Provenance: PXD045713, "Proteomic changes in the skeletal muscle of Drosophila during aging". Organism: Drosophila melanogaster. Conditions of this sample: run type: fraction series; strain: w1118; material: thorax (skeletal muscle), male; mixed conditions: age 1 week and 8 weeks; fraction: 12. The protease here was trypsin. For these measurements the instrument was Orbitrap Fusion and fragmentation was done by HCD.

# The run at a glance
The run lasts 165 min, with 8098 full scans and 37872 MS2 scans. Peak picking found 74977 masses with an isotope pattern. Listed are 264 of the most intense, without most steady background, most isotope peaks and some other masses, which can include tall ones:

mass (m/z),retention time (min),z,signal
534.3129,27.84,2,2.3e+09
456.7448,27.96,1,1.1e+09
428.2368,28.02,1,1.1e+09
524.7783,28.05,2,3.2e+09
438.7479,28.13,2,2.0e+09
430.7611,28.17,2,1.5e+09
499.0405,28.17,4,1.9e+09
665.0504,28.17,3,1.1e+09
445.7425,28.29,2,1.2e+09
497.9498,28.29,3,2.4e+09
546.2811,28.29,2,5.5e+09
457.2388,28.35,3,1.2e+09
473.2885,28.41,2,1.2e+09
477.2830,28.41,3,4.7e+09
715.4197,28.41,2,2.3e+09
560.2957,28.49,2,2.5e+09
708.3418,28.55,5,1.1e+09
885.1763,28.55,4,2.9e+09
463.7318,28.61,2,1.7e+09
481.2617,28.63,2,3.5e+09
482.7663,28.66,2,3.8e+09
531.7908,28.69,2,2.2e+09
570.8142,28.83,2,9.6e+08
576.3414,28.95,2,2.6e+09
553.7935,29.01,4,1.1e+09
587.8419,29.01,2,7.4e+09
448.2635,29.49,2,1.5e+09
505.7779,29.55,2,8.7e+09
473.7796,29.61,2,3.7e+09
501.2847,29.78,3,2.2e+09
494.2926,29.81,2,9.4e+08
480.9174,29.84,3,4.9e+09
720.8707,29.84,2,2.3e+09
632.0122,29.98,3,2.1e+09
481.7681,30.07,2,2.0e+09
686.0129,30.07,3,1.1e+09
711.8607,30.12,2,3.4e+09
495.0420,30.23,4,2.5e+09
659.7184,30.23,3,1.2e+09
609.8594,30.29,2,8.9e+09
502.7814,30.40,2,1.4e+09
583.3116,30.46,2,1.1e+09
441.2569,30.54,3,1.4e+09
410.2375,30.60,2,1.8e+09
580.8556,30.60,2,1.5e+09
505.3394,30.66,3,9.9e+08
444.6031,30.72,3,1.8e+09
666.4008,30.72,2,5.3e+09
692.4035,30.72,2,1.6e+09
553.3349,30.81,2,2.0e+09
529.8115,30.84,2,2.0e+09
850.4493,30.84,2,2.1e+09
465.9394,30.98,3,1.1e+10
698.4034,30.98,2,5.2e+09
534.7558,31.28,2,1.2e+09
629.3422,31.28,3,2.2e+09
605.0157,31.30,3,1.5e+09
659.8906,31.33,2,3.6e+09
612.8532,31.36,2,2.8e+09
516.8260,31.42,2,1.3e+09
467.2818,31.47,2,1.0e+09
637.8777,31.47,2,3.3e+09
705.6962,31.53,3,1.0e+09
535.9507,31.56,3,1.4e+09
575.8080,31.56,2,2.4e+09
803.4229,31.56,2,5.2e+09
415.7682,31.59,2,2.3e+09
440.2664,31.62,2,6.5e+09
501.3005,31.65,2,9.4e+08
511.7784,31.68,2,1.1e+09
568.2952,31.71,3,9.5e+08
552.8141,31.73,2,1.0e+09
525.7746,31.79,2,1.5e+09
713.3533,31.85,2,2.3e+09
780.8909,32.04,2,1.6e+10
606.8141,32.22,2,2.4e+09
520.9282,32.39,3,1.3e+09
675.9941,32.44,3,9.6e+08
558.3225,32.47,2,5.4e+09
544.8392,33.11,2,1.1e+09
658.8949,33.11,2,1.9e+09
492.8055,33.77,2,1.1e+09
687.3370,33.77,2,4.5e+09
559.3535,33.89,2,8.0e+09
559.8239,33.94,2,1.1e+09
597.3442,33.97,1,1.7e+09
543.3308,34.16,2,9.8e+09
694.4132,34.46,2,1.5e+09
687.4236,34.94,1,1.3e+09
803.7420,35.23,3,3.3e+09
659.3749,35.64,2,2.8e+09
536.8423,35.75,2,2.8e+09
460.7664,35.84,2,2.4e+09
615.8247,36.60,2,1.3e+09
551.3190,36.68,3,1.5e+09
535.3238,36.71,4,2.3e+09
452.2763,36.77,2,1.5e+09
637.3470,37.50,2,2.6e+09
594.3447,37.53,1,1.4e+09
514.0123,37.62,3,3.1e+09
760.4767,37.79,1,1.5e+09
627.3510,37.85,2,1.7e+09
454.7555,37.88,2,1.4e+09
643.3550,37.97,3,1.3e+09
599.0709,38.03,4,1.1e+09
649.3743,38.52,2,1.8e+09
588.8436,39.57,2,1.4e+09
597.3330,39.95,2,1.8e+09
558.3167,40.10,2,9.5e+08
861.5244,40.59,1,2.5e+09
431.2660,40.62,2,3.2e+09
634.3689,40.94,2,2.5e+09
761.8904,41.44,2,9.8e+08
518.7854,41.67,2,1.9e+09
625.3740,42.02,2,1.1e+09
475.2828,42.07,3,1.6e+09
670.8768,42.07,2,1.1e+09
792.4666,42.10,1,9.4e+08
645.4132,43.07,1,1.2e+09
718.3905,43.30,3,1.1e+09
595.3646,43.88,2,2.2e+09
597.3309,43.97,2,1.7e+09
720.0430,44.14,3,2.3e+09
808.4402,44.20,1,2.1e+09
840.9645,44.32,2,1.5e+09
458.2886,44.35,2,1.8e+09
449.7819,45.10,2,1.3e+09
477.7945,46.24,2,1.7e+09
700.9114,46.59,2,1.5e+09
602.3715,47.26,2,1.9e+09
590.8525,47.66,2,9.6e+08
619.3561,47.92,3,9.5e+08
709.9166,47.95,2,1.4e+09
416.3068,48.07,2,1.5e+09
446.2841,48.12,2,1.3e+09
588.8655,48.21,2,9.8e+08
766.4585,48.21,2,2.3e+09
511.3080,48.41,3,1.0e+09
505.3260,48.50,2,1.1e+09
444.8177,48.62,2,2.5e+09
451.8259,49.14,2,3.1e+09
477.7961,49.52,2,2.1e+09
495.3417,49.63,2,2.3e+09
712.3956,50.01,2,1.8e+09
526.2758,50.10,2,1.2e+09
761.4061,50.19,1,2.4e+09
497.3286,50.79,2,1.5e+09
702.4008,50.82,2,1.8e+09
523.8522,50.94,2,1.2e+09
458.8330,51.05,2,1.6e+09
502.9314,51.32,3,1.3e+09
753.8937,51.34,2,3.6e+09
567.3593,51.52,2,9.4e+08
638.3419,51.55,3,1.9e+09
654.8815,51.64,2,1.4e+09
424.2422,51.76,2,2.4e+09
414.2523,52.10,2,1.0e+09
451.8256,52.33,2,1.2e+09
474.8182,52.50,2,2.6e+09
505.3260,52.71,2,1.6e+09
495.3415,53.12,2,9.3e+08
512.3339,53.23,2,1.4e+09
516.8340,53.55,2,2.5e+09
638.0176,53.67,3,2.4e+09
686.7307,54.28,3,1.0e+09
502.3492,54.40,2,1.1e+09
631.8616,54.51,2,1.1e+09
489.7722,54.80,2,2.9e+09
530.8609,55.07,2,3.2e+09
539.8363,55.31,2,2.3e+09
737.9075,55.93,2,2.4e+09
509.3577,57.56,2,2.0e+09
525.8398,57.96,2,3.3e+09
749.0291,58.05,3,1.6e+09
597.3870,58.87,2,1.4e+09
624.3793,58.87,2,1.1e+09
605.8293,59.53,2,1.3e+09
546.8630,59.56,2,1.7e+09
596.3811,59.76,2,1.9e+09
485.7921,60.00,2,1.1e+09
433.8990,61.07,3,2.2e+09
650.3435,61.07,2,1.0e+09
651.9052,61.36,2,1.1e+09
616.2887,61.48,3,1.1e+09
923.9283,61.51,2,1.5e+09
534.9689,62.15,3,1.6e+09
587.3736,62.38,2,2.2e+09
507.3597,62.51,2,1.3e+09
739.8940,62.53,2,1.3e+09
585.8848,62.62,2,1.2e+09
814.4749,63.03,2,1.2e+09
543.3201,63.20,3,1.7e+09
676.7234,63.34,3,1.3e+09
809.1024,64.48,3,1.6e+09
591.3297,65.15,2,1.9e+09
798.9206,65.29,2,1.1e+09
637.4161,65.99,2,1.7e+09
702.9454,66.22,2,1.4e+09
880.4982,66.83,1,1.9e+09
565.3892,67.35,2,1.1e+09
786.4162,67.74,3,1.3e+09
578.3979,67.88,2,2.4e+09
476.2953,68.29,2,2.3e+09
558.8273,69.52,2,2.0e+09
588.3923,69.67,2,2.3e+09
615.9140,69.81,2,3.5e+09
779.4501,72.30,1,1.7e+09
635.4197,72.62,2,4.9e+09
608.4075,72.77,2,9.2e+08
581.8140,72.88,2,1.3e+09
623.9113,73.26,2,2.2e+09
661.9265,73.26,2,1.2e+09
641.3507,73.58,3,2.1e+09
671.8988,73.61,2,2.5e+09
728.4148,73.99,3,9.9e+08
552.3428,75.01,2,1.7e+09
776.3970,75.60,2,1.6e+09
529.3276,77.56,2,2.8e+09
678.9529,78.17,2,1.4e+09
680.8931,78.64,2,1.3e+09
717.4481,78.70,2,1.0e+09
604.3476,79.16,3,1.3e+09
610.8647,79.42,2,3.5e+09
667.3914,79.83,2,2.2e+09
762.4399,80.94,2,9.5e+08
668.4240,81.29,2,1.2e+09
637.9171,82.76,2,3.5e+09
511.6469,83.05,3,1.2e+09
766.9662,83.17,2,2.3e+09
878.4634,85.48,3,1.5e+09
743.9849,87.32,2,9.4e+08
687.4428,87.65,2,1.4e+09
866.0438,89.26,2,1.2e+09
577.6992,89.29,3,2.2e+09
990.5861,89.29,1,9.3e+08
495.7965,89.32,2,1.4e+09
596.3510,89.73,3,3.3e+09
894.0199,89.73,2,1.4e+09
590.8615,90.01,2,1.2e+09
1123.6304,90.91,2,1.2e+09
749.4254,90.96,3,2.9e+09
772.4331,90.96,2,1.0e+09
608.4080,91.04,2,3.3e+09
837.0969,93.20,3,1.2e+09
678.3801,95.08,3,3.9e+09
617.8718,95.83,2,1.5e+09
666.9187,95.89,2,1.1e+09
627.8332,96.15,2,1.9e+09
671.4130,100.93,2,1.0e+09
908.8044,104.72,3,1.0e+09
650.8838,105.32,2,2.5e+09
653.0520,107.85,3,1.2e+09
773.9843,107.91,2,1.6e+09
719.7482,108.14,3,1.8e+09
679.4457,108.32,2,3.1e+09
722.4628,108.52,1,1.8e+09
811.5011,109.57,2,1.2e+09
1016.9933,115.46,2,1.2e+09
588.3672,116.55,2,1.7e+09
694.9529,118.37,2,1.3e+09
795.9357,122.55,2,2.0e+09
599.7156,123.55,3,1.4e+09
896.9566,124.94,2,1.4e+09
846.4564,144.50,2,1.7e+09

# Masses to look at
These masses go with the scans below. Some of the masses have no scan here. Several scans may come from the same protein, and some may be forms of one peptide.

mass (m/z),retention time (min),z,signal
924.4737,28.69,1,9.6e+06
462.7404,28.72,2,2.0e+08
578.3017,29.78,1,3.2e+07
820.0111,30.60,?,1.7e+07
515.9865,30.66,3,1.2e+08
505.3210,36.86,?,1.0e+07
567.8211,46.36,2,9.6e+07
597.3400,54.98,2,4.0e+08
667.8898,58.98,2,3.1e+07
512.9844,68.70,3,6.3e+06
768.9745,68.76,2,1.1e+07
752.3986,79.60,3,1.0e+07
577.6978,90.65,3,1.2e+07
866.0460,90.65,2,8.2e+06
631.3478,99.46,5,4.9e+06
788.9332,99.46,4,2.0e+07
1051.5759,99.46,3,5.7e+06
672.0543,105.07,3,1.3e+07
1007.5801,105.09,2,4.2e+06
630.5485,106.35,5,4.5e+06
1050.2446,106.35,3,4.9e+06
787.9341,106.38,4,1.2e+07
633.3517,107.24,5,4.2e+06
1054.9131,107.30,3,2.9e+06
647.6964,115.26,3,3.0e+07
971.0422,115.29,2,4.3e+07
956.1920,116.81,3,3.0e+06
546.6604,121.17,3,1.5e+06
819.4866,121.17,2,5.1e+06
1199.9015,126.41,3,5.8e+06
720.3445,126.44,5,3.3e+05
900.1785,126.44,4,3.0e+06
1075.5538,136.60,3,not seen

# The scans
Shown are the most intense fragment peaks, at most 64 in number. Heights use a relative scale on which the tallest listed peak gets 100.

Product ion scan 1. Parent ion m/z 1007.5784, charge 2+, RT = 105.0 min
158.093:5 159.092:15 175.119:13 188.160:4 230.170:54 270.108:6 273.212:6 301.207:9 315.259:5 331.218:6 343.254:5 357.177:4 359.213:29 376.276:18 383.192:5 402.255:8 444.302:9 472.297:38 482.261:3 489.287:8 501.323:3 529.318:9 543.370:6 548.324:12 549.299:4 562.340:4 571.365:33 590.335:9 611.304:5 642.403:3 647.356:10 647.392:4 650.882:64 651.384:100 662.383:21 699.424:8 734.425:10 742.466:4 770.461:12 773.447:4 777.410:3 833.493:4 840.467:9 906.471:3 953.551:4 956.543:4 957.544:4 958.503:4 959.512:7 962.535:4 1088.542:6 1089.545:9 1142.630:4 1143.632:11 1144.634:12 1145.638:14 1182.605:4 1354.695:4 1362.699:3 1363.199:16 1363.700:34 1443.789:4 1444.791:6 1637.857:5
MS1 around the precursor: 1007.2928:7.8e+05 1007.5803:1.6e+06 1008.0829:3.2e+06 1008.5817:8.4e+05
Best match: [+229.1629]-EIVPGDLVEVSVGDK[+229.1629]
Match confidence: 99%
Protein: Calcium-transporting ATPase sarcoplasmic/endoplasmic reticulum type (SERCA, P22700)
Fragment matches:
376.276	y1
548.324	y3
647.392	y4
734.425	y5
833.493	y6
962.535	y7
1443.789	y12
359.213	b1
472.297	b2
571.365	b3
840.467	b6
953.551	b7
331.218	a1
444.302	a2
543.370	a3
270.108	int(PGD)
383.192	int(PGDL)
482.261	int(PGDLV)
611.304	int(PGDLVE)
230.170	cleaved tag
1444.791	y12 isotope

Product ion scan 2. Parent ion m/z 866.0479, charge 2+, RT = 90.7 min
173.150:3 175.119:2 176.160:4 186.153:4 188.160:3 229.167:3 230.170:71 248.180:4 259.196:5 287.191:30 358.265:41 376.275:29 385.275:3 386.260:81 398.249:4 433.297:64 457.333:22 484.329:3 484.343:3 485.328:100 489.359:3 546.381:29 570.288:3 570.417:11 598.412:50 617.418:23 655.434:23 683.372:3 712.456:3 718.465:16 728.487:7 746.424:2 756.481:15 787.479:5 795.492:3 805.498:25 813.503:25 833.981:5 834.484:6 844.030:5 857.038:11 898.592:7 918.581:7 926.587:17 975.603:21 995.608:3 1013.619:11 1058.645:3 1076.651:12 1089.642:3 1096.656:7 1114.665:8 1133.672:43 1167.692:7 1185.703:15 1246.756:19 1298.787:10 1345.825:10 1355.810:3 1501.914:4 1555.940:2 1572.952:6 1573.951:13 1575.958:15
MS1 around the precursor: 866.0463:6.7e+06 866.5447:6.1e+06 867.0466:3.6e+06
Best match: [+229.1629]-GVVIGTGLSTAIGK[+229.1629]
Match confidence: 90%
Protein: Calcium-transporting ATPase sarcoplasmic/endoplasmic reticulum type (SERCA, P22700)
Fragment matches:
376.275	y1
433.297	y2
546.381	y3
617.418	y4
718.465	y5
805.498	y6
918.581	y7
975.603	y8
1076.651	y9
1133.672	y10
1246.756	y11
1345.825	y12
287.191	b1
386.260	b2
485.328	b3
598.412	b4
655.434	b5
756.481	b6
813.503	b7
926.587	b8
1013.619	b9
1114.665	b10
1185.703	b11
1298.787	b12
1355.810	b13
787.479	y6-H2O
1058.645	y9-H2O
795.492	b7-H2O
995.608	b9-H2O
1096.656	b10-H2O
1167.692	b11-H2O
259.196	a1
358.265	a2
457.333	a3
570.417	a4
728.487	a6
898.592	a8
857.038	prec-H2O++
230.170	cleaved tag

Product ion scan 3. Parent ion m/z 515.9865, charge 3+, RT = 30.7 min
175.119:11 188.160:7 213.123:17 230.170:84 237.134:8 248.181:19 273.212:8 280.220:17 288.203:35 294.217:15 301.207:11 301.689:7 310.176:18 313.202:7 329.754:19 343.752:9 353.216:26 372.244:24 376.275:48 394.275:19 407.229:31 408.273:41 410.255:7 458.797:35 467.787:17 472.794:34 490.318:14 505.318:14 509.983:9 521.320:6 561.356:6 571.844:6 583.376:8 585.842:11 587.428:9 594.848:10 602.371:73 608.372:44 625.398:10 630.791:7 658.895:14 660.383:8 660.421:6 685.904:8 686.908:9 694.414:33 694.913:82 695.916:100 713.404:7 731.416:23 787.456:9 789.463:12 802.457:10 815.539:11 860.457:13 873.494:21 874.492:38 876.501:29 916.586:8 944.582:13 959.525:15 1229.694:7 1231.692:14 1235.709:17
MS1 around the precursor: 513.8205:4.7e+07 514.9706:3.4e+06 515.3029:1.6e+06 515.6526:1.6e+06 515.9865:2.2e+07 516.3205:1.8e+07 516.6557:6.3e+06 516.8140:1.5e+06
Best match: [+229.1629]-K[+229.1629]VEEPEK[+229.1629]
Match confidence: 99%
Protein: Muscle-specific protein 300 kDa, isoform G (Msp300, M9MRJ4)
Fragment matches:
376.275	y1
505.318	y2
602.371	y3
301.689	y3++
731.416	y4
860.457	y5
959.525	y6
587.428	b1
294.217	b1++
343.752	b2++
815.539	b3
408.273	b3++
944.582	b4
472.794	b4++
521.320	b5++
585.842	b6++
713.404	y4-H2O
916.586	a4
509.983	prec-H2O+++
230.170	cleaved tag

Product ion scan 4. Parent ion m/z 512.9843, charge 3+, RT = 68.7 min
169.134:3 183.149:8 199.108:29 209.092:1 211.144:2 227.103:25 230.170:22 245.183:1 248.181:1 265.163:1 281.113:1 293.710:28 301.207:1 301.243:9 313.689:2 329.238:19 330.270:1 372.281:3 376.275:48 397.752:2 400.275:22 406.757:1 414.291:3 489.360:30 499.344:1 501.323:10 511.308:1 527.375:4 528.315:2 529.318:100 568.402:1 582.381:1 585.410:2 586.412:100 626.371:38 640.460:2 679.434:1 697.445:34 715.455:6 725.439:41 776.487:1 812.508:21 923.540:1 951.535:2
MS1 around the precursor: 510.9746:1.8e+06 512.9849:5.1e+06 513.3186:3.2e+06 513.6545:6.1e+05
Best match: [+229.1629]-VAEPVPEPLK[+229.1629]
Match confidence: 99%
Protein: Muscle-specific protein 300 kDa, isoform G (Msp300, M9MRJ4)
Fragment matches:
376.275	y1
489.360	y2
245.183	y2++
586.412	y3
293.710	y3++
715.455	y4
812.508	y5
406.757	y5++
329.238	b1
400.275	b2
529.318	b3
626.371	b4
725.439	b5
951.535	b7
568.402	y3-H2O
697.445	y4-H2O
397.752	y5-H2O++
511.308	b3-H2O
301.243	a1
372.281	a2
501.323	a3
923.540	a7
183.149	int(PL-CO)
199.108	int(EP-CO)
209.092	int(EP-H2O)
211.144	int(PL)
227.103	int(EP)
230.170	cleaved tag

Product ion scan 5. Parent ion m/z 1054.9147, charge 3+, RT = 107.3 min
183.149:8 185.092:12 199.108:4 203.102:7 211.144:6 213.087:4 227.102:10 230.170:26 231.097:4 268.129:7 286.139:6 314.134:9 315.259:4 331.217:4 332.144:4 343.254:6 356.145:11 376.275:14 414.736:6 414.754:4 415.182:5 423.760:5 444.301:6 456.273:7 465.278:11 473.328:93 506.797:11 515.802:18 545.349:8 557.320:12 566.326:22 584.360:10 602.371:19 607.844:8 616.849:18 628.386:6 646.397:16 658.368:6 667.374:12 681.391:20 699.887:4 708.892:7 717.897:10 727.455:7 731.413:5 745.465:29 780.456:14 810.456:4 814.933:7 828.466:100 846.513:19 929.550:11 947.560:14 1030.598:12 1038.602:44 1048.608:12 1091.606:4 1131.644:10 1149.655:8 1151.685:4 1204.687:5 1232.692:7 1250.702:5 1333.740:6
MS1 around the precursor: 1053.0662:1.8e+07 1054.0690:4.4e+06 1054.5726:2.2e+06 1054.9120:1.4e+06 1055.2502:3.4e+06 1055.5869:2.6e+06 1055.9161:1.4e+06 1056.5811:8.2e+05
Best match: [+229.1629]-TITTVTTTTTTTETISELPIPEEPK[+229.1629]
Match confidence: 99%
Protein: Muscle-specific protein 300 kDa, isoform G (Msp300, M9MRJ4)
Fragment matches:
376.275	y1
473.328	y2
602.371	y3
731.413	y4
828.466	y5
414.736	y5++
1038.602	y7
1151.685	y8
331.217	b1
444.301	b2
545.349	b3
646.397	b4
745.465	b5
846.513	b6
947.560	b7
1048.608	b8
1149.655	b9
1250.702	b10
584.360	y3-H2O
810.456	y5-H2O
628.386	b4-H2O
727.455	b5-H2O
929.550	b7-H2O
1030.598	b8-H2O
1131.644	b9-H2O
1232.692	b10-H2O
1333.740	b11-H2O
183.149	int(LP-CO)
185.092	int(TT-H2O)
199.108	int(PE-CO)
203.102	int(TT)
211.144	int(LP)
213.087	int(TE-H2O)
227.102	int(PE)
231.097	int(TE)
314.134	int(TTE-H2O)
332.144	int(TTE)
356.145	int(PEE)
230.170	cleaved tag

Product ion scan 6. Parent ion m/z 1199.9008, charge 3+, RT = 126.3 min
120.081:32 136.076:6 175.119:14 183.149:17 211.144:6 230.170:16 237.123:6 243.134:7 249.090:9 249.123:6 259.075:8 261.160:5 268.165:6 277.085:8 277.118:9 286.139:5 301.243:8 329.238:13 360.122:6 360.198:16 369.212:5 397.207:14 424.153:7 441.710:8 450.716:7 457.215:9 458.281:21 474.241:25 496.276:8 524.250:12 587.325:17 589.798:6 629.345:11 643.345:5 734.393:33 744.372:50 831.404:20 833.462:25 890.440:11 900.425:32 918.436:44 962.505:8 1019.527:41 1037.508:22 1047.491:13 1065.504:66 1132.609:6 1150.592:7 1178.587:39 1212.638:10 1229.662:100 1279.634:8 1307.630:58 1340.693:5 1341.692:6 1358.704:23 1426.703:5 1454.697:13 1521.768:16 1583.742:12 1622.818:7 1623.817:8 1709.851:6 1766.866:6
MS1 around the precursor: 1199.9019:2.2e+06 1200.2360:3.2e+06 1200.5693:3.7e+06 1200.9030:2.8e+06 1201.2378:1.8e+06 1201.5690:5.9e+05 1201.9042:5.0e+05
Best match: [+229.1629]-VEGNDSSFLEFEM[+15.9949]TGSTYEPIGEVFLNGQR
Match confidence: 99%
Protein: Calcium-transporting ATPase sarcoplasmic/endoplasmic reticulum type (SERCA, P22700)
Fragment matches:
175.119	y1
360.198	y3
474.241	y4
587.325	y5
734.393	y6
833.462	y7
962.505	y8
1019.527	y9
1132.609	y10
1229.662	y11
1358.704	y12
1521.768	y13
1622.818	y14
1709.851	y15
1766.866	y16
329.238	b1
458.281	b2
629.345	b4
744.372	b5
831.404	b6
918.436	b7
1065.504	b8
1178.587	b9
1307.630	b10
1454.697	b11
1583.742	b12
457.215	y4-NH3
1212.638	y11-NH3
1340.693	y12-H2O
900.425	b7-H2O
1047.491	b8-H2O
301.243	a1
890.440	a7
1037.508	a8
1150.592	a9
1279.634	a10
1426.703	a11
183.149	int(PI-CO)
211.144	int(PI)
243.134	int(LE)
249.090	int(M[+15.9949]T)
249.123	int(EF-CO)
259.075	int(EM[+15.9949]-H2O)
261.160	int(FL)
268.165	int(PIG)
277.085	int(EM[+15.9949])
277.118	int(EF)
286.139	int(GEV)
397.207	int(EPIG)
424.153	int(FEM[+15.9949])
496.276	int(PIGEV)
643.345	int(PIGEVF)
120.081	Imm-F
136.076	Imm-Y
230.170	cleaved tag
1341.692	y12-H2O isotope
1623.817	y14 isotope

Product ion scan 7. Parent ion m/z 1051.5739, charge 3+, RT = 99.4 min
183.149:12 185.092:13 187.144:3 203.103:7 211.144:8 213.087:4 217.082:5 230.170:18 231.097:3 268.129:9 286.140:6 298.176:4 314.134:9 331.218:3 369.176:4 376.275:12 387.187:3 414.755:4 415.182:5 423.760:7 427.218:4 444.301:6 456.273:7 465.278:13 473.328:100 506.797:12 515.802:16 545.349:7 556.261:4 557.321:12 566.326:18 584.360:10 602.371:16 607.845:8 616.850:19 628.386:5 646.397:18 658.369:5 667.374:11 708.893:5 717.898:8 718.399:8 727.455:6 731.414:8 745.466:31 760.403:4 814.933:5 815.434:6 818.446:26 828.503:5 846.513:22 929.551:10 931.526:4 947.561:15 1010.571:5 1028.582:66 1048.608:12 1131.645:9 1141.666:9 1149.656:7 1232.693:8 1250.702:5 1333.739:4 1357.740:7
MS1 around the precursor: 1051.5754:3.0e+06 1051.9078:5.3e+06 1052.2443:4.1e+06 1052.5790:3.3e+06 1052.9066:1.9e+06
Best match: [+229.1629]-TITTVTTTTTTTETISELPISEEPK[+229.1629]
Match confidence: 99%
Protein: Muscle-specific protein 300 kDa, isoform G (Msp300, M9MRJ4)
Fragment matches:
376.275	y1
473.328	y2
602.371	y3
731.414	y4
818.446	y5
931.526	y6
1028.582	y7
1141.666	y8
1357.740	y10
331.218	b1
444.301	b2
545.349	b3
646.397	b4
745.466	b5
846.513	b6
947.561	b7
1048.608	b8
1149.656	b9
1250.702	b10
584.360	y3-H2O
1010.571	y7-H2O
628.386	b4-H2O
727.455	b5-H2O
828.503	b6-H2O
929.551	b7-H2O
1131.645	b9-H2O
1232.693	b10-H2O
1333.739	b11-H2O
183.149	int(LP-CO)
185.092	int(TT-H2O)
203.103	int(TT)
211.144	int(LP)
213.087	int(TE-H2O)
217.082	int(SE)
231.097	int(TE)
298.176	int(PIS)
427.218	int(SELP)
556.261	int(PISEE)
230.170	cleaved tag

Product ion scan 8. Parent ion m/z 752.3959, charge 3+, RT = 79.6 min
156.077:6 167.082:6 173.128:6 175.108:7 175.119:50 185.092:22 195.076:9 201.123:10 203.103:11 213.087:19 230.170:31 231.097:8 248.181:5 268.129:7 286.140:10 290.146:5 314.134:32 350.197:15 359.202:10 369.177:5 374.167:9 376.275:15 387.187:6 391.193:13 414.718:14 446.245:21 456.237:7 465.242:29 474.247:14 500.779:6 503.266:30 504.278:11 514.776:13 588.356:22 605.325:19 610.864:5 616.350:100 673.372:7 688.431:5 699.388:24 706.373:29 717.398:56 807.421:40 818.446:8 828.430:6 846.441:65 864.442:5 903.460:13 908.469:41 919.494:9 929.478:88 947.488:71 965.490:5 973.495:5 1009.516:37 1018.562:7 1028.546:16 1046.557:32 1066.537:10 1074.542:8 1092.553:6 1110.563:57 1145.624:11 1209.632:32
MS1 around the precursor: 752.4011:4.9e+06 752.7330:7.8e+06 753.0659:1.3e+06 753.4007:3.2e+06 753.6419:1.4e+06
Best match: [+229.1629]-TDGITETVVTTTTTTITDR
Match confidence: 99%
Protein: Muscle-specific protein 300 kDa, isoform G (Msp300, M9MRJ4)
Fragment matches:
175.119	y1
290.146	y2
391.193	y3
504.278	y4
605.325	y5
706.373	y6
807.421	y7
908.469	y8
1009.516	y9
1110.563	y10
1209.632	y11
446.245	b2
503.266	b3
616.350	b4
717.398	b5
846.441	b6
947.488	b7
1046.557	b8
1145.624	b9
374.167	y3-NH3
1092.553	y10-H2O
699.388	b5-H2O
828.430	b6-H2O
929.478	b7-H2O
1028.546	b8-H2O
588.356	a4
818.446	a6
919.494	a7
1018.562	a8
173.128	int(TV-CO)
175.108	int(TT-CO)
185.092	int(TT-H2O)
201.123	int(TV)
203.103	int(TT)
213.087	int(TE-H2O)
231.097	int(TE)
286.140	int(DGI)
387.187	int(DGIT)
230.170	cleaved tag

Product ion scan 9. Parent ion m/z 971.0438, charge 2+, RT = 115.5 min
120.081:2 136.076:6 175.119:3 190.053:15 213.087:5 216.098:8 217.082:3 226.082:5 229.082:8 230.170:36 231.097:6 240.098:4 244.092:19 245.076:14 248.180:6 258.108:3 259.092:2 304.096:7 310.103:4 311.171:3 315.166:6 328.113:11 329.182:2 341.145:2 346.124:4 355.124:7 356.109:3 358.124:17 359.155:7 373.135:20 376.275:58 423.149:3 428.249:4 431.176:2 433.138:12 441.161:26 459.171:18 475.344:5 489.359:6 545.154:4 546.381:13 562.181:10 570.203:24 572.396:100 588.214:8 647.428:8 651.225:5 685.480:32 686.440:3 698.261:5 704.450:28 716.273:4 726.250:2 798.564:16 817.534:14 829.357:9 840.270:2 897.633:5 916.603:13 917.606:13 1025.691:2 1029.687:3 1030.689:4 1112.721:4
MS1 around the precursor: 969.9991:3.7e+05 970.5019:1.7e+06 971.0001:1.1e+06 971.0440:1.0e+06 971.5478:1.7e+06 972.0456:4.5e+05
Best match: [+42.0106]-ADETEQLSQVILPVK[+229.1629]
Match confidence: 99%
Protein: U6 snRNA-associated Sm-like protein LSm3 (LSm3, Q8IGW7)
Fragment matches:
376.275	y1
475.344	y2
572.396	y3
685.480	y4
798.564	y5
897.633	y6
1025.691	y7
1112.721	y8
229.082	b2
358.124	b3
459.171	b4
588.214	b5
716.273	b6
829.357	b7
441.161	b4-H2O
570.203	b5-H2O
698.261	b6-H2O
431.176	a4
213.087	int(ET-H2O)
216.098	int(SQ)
217.082	int(DE-CO)
231.097	int(ET)
240.098	int(EQ-H2O)
245.076	int(DE)
258.108	int(EQ)
311.171	int(QLS-H2O)
315.166	int(SQV)
328.113	int(DET-H2O)
329.182	int(QLS)
341.145	int(TEQ-H2O)
346.124	int(DET)
359.155	int(TEQ)
428.249	int(LSQV)
230.170	cleaved tag

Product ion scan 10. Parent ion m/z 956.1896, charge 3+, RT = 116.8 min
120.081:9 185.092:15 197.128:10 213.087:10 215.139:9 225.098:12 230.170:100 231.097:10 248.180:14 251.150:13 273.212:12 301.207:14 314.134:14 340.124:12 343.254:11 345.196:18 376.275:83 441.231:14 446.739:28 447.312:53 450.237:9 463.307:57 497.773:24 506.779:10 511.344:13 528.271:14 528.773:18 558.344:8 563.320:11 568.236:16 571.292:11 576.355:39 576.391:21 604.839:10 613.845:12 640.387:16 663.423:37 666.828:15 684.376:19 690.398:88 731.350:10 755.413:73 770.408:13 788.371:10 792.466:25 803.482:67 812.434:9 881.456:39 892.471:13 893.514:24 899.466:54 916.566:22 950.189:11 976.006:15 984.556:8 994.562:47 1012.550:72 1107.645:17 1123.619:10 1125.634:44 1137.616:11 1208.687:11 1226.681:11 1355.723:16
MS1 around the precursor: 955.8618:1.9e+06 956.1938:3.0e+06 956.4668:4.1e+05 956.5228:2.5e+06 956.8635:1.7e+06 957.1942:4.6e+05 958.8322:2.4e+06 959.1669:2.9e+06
Best match: [+229.1629]-APLEDGSIITETTTTITTESLSK[+229.1629]
Match confidence: 99%
Protein: Muscle-specific protein 300 kDa, isoform G (Msp300, M9MRJ4)
Fragment matches:
376.275	y1
463.307	y2
576.391	y3
663.423	y4
792.466	y5
893.514	y6
994.562	y7
1107.645	y8
1208.687	y9
984.556	y16++
301.207	b1
511.344	b3
640.387	b4
755.413	b5
812.434	b6
899.466	b7
1012.550	b8
1125.634	b9
1226.681	b10
1355.723	b11
881.456	b7-H2O
273.212	a1
950.189	prec-H2O+++
197.128	int(IT-H2O)
213.087	int(TE-H2O)
215.139	int(IT)
231.097	int(TE)
230.170	cleaved tag

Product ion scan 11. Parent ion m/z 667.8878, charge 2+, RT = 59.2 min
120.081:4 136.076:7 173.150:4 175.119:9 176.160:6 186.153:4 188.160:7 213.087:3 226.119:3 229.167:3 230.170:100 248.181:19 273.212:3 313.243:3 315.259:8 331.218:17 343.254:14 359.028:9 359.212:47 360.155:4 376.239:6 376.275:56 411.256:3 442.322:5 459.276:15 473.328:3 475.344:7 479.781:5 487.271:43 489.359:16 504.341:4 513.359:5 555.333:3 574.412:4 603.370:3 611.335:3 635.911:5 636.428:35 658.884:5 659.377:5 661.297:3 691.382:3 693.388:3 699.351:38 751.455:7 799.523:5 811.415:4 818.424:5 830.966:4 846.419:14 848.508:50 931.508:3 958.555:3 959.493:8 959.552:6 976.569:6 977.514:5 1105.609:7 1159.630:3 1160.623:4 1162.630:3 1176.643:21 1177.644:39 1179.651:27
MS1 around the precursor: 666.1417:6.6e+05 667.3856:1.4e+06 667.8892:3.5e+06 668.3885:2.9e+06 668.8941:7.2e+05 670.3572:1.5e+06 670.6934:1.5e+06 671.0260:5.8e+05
Best match: [+229.1629]-EQPDFLK[+229.1629]
Match confidence: 99%
Protein: RE66124p (CG13657, Q8SZQ8)
Fragment matches:
376.275	y1
489.359	y2
636.428	y3
751.455	y4
848.508	y5
976.569	y6
359.212	b1
487.271	b2
699.351	b4
846.419	b5
958.555	y6-H2O
479.781	y6-H2O++
331.218	a1
459.276	a2
818.424	a5
658.884	prec-H2O++
659.377	prec-NH3++
213.087	int(PD)
226.119	int(QP)
360.155	int(PDF)
120.081	Imm-F
230.170	cleaved tag

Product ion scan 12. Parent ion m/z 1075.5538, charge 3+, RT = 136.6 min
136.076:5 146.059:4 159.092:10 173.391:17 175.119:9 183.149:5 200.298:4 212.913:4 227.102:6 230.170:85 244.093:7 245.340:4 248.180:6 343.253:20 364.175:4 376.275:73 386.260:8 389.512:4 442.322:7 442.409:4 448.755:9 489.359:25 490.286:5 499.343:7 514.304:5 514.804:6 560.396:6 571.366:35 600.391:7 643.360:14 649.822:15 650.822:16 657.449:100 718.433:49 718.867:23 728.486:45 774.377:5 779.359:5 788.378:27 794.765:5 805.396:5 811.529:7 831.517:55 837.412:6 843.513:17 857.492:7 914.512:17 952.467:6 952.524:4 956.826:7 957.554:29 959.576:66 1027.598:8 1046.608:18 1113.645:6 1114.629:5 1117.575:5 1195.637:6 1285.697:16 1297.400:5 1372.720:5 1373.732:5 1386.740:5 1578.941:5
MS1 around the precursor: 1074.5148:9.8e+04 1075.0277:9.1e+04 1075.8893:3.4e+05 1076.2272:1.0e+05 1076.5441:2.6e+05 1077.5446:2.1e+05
Best match: [+229.1629]-IVEFLQSM[+15.9949]NEISAMTGDGVNDAPALK[+229.1629]
Match confidence: 98%
Protein: Calcium-transporting ATPase sarcoplasmic/endoplasmic reticulum type (SERCA, P22700)
Fragment matches:
376.275	y1
489.359	y2
560.396	y3
657.449	y4
728.486	y5
843.513	y6
957.554	y7
1113.645	y9
1285.697	y11
1386.740	y12
343.253	b1
442.322	b2
571.366	b3
718.433	b4
831.517	b5
959.576	b6
1046.608	b7
244.093	int(NE)
230.170	cleaved tag

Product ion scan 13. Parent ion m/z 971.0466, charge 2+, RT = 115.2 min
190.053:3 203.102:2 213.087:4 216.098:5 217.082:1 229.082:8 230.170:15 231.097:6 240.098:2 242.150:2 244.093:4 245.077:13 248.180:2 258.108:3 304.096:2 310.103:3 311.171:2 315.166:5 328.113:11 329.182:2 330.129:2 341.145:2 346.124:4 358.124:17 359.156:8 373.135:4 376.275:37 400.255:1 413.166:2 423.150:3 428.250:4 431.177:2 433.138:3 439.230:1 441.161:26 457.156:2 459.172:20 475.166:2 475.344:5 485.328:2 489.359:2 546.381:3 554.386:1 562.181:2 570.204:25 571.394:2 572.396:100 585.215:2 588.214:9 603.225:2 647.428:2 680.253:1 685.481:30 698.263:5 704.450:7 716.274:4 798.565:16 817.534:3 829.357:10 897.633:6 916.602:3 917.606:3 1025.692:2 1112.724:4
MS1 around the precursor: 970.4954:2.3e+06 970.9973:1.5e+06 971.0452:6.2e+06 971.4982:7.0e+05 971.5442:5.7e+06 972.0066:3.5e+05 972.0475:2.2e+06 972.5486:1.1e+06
Same precursor as scan 9 and at about the same time. The peaks in common include that scan's y1, y2, y3, y4, y5, y6, y7 and y8.
Best match: [+42.0106]-ADETEQLSQVILPVK[+229.1629]
Match confidence: 90%
Protein: U6 snRNA-associated Sm-like protein LSm3 (LSm3, Q8IGW7)
Fragment matches:
376.275	y1
475.344	y2
572.396	y3
685.481	y4
798.565	y5
897.633	y6
1025.692	y7
1112.724	y8
229.082	b2
358.124	b3
459.172	b4
588.214	b5
716.274	b6
829.357	b7
554.386	y3-H2O
441.161	b4-H2O
570.204	b5-H2O
698.263	b6-H2O
330.129	a3
431.177	a4
203.102	int(ET-CO)
213.087	int(ET-H2O)
216.098	int(SQ)
217.082	int(DE-CO)
231.097	int(ET)
240.098	int(EQ-H2O)
242.150	int(QL)
245.077	int(DE)
258.108	int(EQ)
311.171	int(QLS-H2O)
315.166	int(SQV)
328.113	int(DET-H2O)
329.182	int(QLS)
341.145	int(TEQ-H2O)
346.124	int(DET)
359.156	int(TEQ)
428.250	int(LSQV)
475.166	int(DETE)
230.170	cleaved tag

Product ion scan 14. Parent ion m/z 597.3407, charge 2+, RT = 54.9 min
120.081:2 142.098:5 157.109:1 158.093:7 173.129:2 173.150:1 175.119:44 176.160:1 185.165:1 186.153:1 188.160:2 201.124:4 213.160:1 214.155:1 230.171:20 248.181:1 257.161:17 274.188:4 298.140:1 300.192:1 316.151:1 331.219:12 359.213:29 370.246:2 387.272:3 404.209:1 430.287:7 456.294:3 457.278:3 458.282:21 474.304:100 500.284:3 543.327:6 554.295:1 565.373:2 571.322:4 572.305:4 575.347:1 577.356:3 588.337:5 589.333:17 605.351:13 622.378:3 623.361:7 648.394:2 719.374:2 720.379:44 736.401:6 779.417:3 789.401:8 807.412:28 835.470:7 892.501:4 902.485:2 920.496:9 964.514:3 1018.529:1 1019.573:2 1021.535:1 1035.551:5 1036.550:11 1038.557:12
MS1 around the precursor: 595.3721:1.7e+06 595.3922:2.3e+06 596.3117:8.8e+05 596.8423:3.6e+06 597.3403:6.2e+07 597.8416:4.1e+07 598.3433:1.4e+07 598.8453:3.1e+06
Best match: [+229.1629]-EVFDSIVR
Match confidence: 99%
Protein: Calcium-transporting ATPase sarcoplasmic/endoplasmic reticulum type (SERCA, P22700)
Fragment matches:
175.119	y1
274.188	y2
387.272	y3
474.304	y4
589.333	y5
736.401	y6
835.470	y7
359.213	b1
458.282	b2
605.351	b3
720.379	b4
807.412	b5
920.496	b6
1019.573	b7
157.109	y1-H2O
158.093	y1-NH3
257.161	y2-NH3
370.246	y3-NH3
456.294	y4-H2O
457.278	y4-NH3
571.322	y5-H2O
572.305	y5-NH3
719.374	y6-NH3
789.401	b5-H2O
902.485	b6-H2O
331.219	a1
430.287	a2
577.356	a3
779.417	a5
892.501	a6
588.337	prec-H2O++
173.129	int(SI-CO)
185.165	int(IV-CO)
201.124	int(SI)
213.160	int(IV)
298.140	int(DSI-H2O)
300.192	int(SIV)
316.151	int(DSI)
120.081	Imm-F
230.171	cleaved tag

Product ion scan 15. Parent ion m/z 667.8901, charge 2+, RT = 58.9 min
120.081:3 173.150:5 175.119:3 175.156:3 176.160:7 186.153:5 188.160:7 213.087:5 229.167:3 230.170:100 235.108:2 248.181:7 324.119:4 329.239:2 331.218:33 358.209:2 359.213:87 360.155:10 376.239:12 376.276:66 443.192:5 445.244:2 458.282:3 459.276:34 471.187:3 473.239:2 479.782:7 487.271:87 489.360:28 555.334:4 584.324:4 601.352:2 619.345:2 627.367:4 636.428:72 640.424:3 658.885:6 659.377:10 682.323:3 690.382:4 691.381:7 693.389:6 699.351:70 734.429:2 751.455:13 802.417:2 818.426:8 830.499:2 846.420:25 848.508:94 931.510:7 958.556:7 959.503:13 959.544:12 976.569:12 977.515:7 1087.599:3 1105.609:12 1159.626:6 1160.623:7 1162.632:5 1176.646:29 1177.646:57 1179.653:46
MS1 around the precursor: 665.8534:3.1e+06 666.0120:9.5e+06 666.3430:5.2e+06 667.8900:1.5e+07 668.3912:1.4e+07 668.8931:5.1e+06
The same precursor as scan 11 and at about the same time. Shared peaks include that scan's b4, b5, y1, y2, y3, y4, y5 and y6.
Best match: [+229.1629]-EQPDFLK[+229.1629]
Match confidence: 99%
Protein: RE66124p (CG13657, Q8SZQ8)
Fragment matches:
376.276	y1
489.360	y2
636.428	y3
751.455	y4
848.508	y5
976.569	y6
359.213	b1
487.271	b2
584.324	b3
699.351	b4
846.420	b5
959.503	b6
734.429	y4-NH3
830.499	y5-H2O
958.556	y6-H2O
959.544	y6-NH3
479.782	y6-H2O++
682.323	b4-NH3
331.218	a1
459.276	a2
818.426	a5
931.510	a6
658.885	prec-H2O++
659.377	prec-NH3++
213.087	int(PD)
360.155	int(PDF)
473.239	int(PDFL)
120.081	Imm-F
230.170	cleaved tag

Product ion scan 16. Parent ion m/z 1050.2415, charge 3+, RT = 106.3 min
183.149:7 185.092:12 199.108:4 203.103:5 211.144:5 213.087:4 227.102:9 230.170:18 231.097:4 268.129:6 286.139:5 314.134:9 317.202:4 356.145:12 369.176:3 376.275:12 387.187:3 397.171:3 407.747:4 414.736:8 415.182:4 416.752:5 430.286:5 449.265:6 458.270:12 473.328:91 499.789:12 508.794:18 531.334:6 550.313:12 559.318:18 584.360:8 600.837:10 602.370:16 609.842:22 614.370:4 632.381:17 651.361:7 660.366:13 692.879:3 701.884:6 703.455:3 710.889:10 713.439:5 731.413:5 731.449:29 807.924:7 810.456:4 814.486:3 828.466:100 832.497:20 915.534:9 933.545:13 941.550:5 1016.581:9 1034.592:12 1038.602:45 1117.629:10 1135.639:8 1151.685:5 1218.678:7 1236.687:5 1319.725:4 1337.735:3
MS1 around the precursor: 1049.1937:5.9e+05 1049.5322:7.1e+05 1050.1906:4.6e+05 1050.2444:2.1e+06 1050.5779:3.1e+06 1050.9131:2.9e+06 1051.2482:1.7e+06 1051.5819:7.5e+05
Best match: [+229.1629]-SITTVTTTTTTTETISELPIPEEPK[+229.1629]
Match confidence: 99%
Protein: Muscle-specific protein 300 kDa, isoform G (Msp300, M9MRJ4)
Fragment matches:
376.275	y1
473.328	y2
602.370	y3
731.413	y4
828.466	y5
414.736	y5++
941.550	y6
1038.602	y7
1151.685	y8
317.202	b1
430.286	b2
531.334	b3
632.381	b4
731.449	b5
832.497	b6
933.545	b7
1034.592	b8
1135.639	b9
1236.687	b10
1337.735	b11
584.360	y3-H2O
810.456	y5-H2O
614.370	b4-H2O
713.439	b5-H2O
814.486	b6-H2O
915.534	b7-H2O
1016.581	b8-H2O
1117.629	b9-H2O
1218.678	b10-H2O
1319.725	b11-H2O
703.455	a5
183.149	int(LP-CO)
185.092	int(TT-H2O)
199.108	int(PE-CO)
203.103	int(TT)
211.144	int(LP)
213.087	int(TE-H2O)
227.102	int(PE)
231.097	int(TE)
356.145	int(PEE)
230.170	cleaved tag

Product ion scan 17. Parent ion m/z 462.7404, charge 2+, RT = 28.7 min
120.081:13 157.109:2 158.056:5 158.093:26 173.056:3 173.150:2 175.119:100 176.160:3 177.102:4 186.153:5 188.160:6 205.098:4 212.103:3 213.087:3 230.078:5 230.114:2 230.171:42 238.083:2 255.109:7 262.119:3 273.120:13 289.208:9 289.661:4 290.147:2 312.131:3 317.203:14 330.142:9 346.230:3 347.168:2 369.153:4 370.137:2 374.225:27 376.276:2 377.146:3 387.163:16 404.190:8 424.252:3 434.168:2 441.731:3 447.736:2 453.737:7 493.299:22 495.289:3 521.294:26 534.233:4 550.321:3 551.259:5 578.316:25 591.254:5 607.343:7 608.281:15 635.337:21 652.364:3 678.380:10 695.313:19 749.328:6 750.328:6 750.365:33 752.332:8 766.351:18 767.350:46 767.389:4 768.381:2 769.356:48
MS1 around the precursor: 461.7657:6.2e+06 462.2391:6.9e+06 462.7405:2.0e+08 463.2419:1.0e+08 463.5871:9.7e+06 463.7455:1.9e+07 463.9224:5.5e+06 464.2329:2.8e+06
Best match: [+229.1629]-SGFGGDR
Match confidence: 99%
Protein: Eukaryotic translation initiation factor 4H (eIF4H1, X2JC79)
Fragment matches:
175.119	y1
290.147	y2
347.168	y3
404.190	y4
551.259	y5
608.281	y6
317.203	b1
374.225	b2
521.294	b3
578.316	b4
635.337	b5
750.365	b6
157.109	y1-H2O
158.093	y1-NH3
273.120	y2-NH3
330.142	y3-NH3
387.163	y4-NH3
534.233	y5-NH3
591.254	y6-NH3
289.208	a1
346.230	a2
493.299	a3
550.321	a4
607.343	a5
453.737	prec-H2O++
173.056	int(GD)
177.102	int(GF-CO)
205.098	int(GF)
230.078	int(GGD)
262.119	int(GFG)
377.146	int(FGGD)
120.081	Imm-F
230.171	cleaved tag

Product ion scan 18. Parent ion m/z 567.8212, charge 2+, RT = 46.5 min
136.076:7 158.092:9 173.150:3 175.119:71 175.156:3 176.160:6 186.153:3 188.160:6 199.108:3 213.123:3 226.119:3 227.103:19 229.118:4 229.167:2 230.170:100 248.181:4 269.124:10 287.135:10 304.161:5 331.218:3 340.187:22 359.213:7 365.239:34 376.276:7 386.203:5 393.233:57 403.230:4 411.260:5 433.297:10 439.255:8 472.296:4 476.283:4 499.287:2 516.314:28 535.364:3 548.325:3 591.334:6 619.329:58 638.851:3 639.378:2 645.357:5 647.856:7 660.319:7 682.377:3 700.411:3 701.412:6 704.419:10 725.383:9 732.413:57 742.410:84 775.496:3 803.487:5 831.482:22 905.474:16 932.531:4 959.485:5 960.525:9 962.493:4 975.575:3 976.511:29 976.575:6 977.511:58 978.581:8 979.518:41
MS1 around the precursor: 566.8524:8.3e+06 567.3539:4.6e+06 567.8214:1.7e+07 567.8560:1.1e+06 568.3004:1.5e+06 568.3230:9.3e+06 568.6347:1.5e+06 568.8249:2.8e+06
Best match: [+229.1629]-YPELVER
Match confidence: 99%
Protein: sn-1-specific diacylglycerol lipase ABHD11 (CG2059-RA, C1C597)
Fragment matches:
175.119	y1
304.161	y2
403.230	y3
516.314	y4
645.357	y5
742.410	y6
393.233	b1
619.329	b3
732.413	b4
831.482	b5
960.525	b6
158.092	y1-NH3
287.135	y2-NH3
386.203	y3-NH3
499.287	y4-NH3
725.383	y6-NH3
365.239	a1
591.334	a3
704.419	a4
803.487	a5
932.531	a6
199.108	int(PE-CO)
227.103	int(PE)
229.118	int(VE)
340.187	int(PEL)
439.255	int(PELV)
136.076	Imm-Y
230.170	cleaved tag

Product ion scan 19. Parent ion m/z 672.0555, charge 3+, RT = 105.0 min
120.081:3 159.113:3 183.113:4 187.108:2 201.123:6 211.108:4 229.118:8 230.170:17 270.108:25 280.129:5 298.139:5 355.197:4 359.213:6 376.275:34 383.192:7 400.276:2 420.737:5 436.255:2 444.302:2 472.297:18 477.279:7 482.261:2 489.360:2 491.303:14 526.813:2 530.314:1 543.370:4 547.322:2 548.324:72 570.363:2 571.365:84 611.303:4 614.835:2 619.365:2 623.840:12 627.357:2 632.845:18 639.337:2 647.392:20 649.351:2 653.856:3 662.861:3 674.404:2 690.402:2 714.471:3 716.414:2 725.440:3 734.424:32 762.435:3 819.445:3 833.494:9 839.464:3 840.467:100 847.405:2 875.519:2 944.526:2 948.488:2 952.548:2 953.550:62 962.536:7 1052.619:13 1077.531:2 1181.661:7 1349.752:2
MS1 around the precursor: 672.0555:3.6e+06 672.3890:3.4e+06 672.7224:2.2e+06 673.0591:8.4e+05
The same neutral mass as scan 1, in a different charge state and at about the same time. Recurring here: scan 1's b6, b7, y1, y3, y4, y5, y6 and y7.
Best match: [+229.1629]-EIVPGDLVEVSVGDK[+229.1629]
Match confidence: 99%
Protein: Calcium-transporting ATPase sarcoplasmic/endoplasmic reticulum type (SERCA, P22700)
Fragment matches:
376.275	y1
491.303	y2
548.324	y3
647.392	y4
734.424	y5
833.494	y6
962.536	y7
359.213	b1
472.297	b2
571.365	b3
725.440	b5
840.467	b6
953.550	b7
1052.619	b8
1181.661	b9
530.314	y3-H2O
716.414	y5-H2O
944.526	y7-H2O
1349.752	b11-H2O
444.302	a2
543.370	a3
159.113	int(VS-CO)
187.108	int(VS)
201.123	int(DL-CO)
229.118	int(DL)
270.108	int(PGD)
383.192	int(PGDL)
482.261	int(PGDLV)
611.303	int(PGDLVE)
230.170	cleaved tag

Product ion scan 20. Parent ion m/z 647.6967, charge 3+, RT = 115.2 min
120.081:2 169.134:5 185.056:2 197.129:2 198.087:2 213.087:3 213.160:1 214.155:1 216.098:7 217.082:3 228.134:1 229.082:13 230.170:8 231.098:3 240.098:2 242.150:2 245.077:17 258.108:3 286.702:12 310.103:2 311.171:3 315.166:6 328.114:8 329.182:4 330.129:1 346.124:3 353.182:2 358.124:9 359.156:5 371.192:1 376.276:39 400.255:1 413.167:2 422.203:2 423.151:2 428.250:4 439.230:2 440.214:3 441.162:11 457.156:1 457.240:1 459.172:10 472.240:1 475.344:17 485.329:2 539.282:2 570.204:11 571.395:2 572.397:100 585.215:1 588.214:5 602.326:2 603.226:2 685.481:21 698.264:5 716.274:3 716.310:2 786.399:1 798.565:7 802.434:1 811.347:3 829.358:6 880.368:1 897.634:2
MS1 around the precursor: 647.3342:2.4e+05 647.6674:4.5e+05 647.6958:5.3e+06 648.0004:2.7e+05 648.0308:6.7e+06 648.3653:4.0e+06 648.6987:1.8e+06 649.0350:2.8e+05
The same neutral mass as scan 9, at another charge and at about the same time. The peaks in common include that scan's b6, b7, y1, y2, y3, y4, y5 and y6.
Best match: [+42.0106]-ADETEQLSQVILPVK[+229.1629]
Match confidence: 99%
Protein: U6 snRNA-associated Sm-like protein LSm3 (LSm3, Q8IGW7)
Fragment matches:
376.276	y1
475.344	y2
572.397	y3
286.702	y3++
685.481	y4
798.565	y5
897.634	y6
229.082	b2
358.124	b3
459.172	b4
588.214	b5
716.274	b6
829.358	b7
441.162	b4-H2O
570.204	b5-H2O
698.264	b6-H2O
811.347	b7-H2O
330.129	a3
169.134	int(PV-CO)
197.129	int(PV)
198.087	int(SQ-H2O)
213.087	int(ET-H2O)
213.160	int(VI)
214.155	int(QL-CO)
216.098	int(SQ)
217.082	int(DE-CO)
228.134	int(QV)
231.098	int(ET)
240.098	int(EQ-H2O)
242.150	int(QL)
245.077	int(DE)
258.108	int(EQ)
311.171	int(QLS-H2O)
315.166	int(SQV)
328.114	int(DET-H2O)
329.182	int(QLS)
346.124	int(DET)
353.182	int(EQL-H2O)
359.156	int(TEQ)
371.192	int(EQL)
428.250	int(LSQV)
457.240	int(QLSQ)
472.240	int(TEQL)
230.170	cleaved tag

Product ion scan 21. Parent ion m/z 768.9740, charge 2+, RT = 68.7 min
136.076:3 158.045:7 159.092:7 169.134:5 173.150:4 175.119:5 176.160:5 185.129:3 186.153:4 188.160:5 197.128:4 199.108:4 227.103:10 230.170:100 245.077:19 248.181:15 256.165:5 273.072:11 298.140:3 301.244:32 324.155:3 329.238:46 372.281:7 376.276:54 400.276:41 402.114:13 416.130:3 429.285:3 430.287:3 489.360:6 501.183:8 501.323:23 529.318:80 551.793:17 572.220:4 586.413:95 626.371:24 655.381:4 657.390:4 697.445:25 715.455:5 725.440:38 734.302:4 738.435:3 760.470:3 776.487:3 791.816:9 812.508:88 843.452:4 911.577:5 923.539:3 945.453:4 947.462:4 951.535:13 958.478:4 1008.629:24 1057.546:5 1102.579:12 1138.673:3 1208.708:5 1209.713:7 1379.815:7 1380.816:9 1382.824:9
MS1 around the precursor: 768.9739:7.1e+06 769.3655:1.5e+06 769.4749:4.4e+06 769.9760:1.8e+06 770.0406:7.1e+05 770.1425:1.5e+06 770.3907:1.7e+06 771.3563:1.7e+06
Same neutral mass as scan 4, at another charge and at about the same time. Recurring here: that scan's b4, b5, b7, y1, y2, y3, y4 and y5.
Best match: [+229.1629]-VAEPVPEPLK[+229.1629]
Match confidence: 99%
Protein: Muscle-specific protein 300 kDa, isoform G (Msp300, M9MRJ4)
Fragment matches:
376.276	y1
489.360	y2
586.413	y3
715.455	y4
812.508	y5
911.577	y6
1008.629	y7
1208.708	y9
329.238	b1
400.276	b2
529.318	b3
626.371	b4
725.440	b5
951.535	b7
697.445	y4-H2O
301.244	a1
372.281	a2
501.323	a3
923.539	a7
169.134	int(PV-CO)
197.128	int(PV)
199.108	int(EP-CO)
227.103	int(EP)
298.140	int(AEP)
324.155	int(PEP)
230.170	cleaved tag
1209.713	y9 isotope

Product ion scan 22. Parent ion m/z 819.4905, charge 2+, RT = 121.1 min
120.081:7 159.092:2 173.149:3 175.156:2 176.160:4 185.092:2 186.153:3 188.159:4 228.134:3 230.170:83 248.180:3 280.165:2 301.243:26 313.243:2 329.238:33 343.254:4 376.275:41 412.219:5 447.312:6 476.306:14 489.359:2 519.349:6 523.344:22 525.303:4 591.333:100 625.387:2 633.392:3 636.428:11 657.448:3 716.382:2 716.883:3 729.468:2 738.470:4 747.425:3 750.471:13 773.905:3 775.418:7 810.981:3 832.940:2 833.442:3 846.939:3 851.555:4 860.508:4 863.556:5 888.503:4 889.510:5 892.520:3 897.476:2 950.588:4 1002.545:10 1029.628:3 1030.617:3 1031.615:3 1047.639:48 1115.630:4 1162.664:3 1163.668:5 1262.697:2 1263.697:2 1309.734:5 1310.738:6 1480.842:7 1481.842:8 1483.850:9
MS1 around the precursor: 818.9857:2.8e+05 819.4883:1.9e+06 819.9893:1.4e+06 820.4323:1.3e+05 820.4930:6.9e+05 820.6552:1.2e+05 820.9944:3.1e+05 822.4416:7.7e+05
Best match: [+229.1629]-VFDPSLNLFK[+229.1629]
Match confidence: 99%
Protein: Ubiquitin-protein ligase E3B (NM_140022.1, Q9VSS9)
Fragment matches:
376.275	y1
523.344	y2
636.428	y3
750.471	y4
863.556	y5
950.588	y6
1047.639	y7
1162.664	y8
1309.734	y9
329.238	b1
476.306	b2
591.333	b3
775.418	b5
888.503	b6
1002.545	b7
1115.630	b8
1262.697	b9
1029.628	y7-H2O
1030.617	y7-NH3
301.243	a1
747.425	a5
860.508	a6
810.981	prec-NH3++
185.092	int(PS)
228.134	int(LN)
412.219	int(PSLN)
525.303	int(PSLNL)
120.081	Imm-F
230.170	cleaved tag
1031.615	y7-NH3 isotope
1163.668	y8 isotope
1263.697	b9 isotope
1310.738	y9 isotope

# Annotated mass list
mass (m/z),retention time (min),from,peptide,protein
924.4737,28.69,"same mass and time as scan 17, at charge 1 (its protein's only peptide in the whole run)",[+229.1629]-SGFGGDR,eIF4H1 (rests on one peptide)
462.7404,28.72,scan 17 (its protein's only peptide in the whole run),[+229.1629]-SGFGGDR,eIF4H1 (rests on one peptide)
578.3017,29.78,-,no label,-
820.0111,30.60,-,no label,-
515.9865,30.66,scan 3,[+229.1629]-K[+229.1629]VEEPEK[+229.1629],Msp300
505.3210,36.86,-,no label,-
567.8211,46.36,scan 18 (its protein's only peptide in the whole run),[+229.1629]-YPELVER,sn-1-specific diacylglycerol lipase ABHD11 (C1C597) (rests on one peptide)
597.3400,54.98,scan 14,[+229.1629]-EVFDSIVR,SERCA
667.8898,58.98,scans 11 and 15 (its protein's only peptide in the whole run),[+229.1629]-EQPDFLK[+229.1629],RE66124p (Q8SZQ8) (rests on one peptide)
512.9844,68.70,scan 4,[+229.1629]-VAEPVPEPLK[+229.1629],Msp300
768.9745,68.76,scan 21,[+229.1629]-VAEPVPEPLK[+229.1629],Msp300
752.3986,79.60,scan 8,[+229.1629]-TDGITETVVTTTTTTITDR,Msp300
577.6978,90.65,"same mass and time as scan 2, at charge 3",[+229.1629]-GVVIGTGLSTAIGK[+229.1629],SERCA
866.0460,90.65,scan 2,[+229.1629]-GVVIGTGLSTAIGK[+229.1629],SERCA
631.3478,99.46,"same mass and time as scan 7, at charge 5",[+229.1629]-TITTVTTTTTTTETISELPISEEPK[+229.1629],Msp300
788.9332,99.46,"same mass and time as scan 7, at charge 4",[+229.1629]-TITTVTTTTTTTETISELPISEEPK[+229.1629],Msp300
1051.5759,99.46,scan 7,[+229.1629]-TITTVTTTTTTTETISELPISEEPK[+229.1629],Msp300
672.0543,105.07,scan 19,[+229.1629]-EIVPGDLVEVSVGDK[+229.1629],SERCA
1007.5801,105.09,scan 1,[+229.1629]-EIVPGDLVEVSVGDK[+229.1629],SERCA
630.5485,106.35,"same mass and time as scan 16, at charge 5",[+229.1629]-SITTVTTTTTTTETISELPIPEEPK[+229.1629],Msp300
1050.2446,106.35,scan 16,[+229.1629]-SITTVTTTTTTTETISELPIPEEPK[+229.1629],Msp300
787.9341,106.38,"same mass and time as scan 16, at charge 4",[+229.1629]-SITTVTTTTTTTETISELPIPEEPK[+229.1629],Msp300
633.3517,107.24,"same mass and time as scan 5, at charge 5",[+229.1629]-TITTVTTTTTTTETISELPIPEEPK[+229.1629],Msp300
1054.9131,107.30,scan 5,[+229.1629]-TITTVTTTTTTTETISELPIPEEPK[+229.1629],Msp300
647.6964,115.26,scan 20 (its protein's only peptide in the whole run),[+42.0106]-ADETEQLSQVILPVK[+229.1629],LSm3 (rests on one peptide)
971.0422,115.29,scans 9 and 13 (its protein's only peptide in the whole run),[+42.0106]-ADETEQLSQVILPVK[+229.1629],LSm3 (rests on one peptide)
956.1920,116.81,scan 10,[+229.1629]-APLEDGSIITETTTTITTESLSK[+229.1629],Msp300
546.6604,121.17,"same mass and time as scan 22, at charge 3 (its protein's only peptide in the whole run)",[+229.1629]-VFDPSLNLFK[+229.1629],Ubiquitin-protein ligase E3B (Q9VSS9) (rests on one peptide)
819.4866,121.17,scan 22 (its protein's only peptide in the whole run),[+229.1629]-VFDPSLNLFK[+229.1629],Ubiquitin-protein ligase E3B (Q9VSS9) (rests on one peptide)
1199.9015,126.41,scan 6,[+229.1629]-VEGNDSSFLEFEM[+15.9949]TGSTYEPIGEVFLNGQR,SERCA
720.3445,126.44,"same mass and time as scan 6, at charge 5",[+229.1629]-VEGNDSSFLEFEM[+15.9949]TGSTYEPIGEVFLNGQR,SERCA
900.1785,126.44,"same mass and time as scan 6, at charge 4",[+229.1629]-VEGNDSSFLEFEM[+15.9949]TGSTYEPIGEVFLNGQR,SERCA
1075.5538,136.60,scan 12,[+229.1629]-IVEFLQSM[+15.9949]NEISAMTGDGVNDAPALK[+229.1629],SERCA

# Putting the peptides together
- Scans 1, 2, 6, 12, 14 and 19: 5 peptides of Calcium-transporting ATPase sarcoplasmic/endoplasmic reticulum type (SERCA, P22700). These scans cover residues 144-158, 221-234, 372-401, 606-613 and 687-712 of its 1020 residues.
- Scans 3, 4, 5, 7, 8, 10, 16 and 21: 7 peptides of Muscle-specific protein 300 kDa, isoform G (Msp300, M9MRJ4). These scans cover residues 2864-2886, 2907-2931, 3336-3342, 3412-3436, 4269-4278, 4707-4731 and 9114-9132 of its 13540 residues.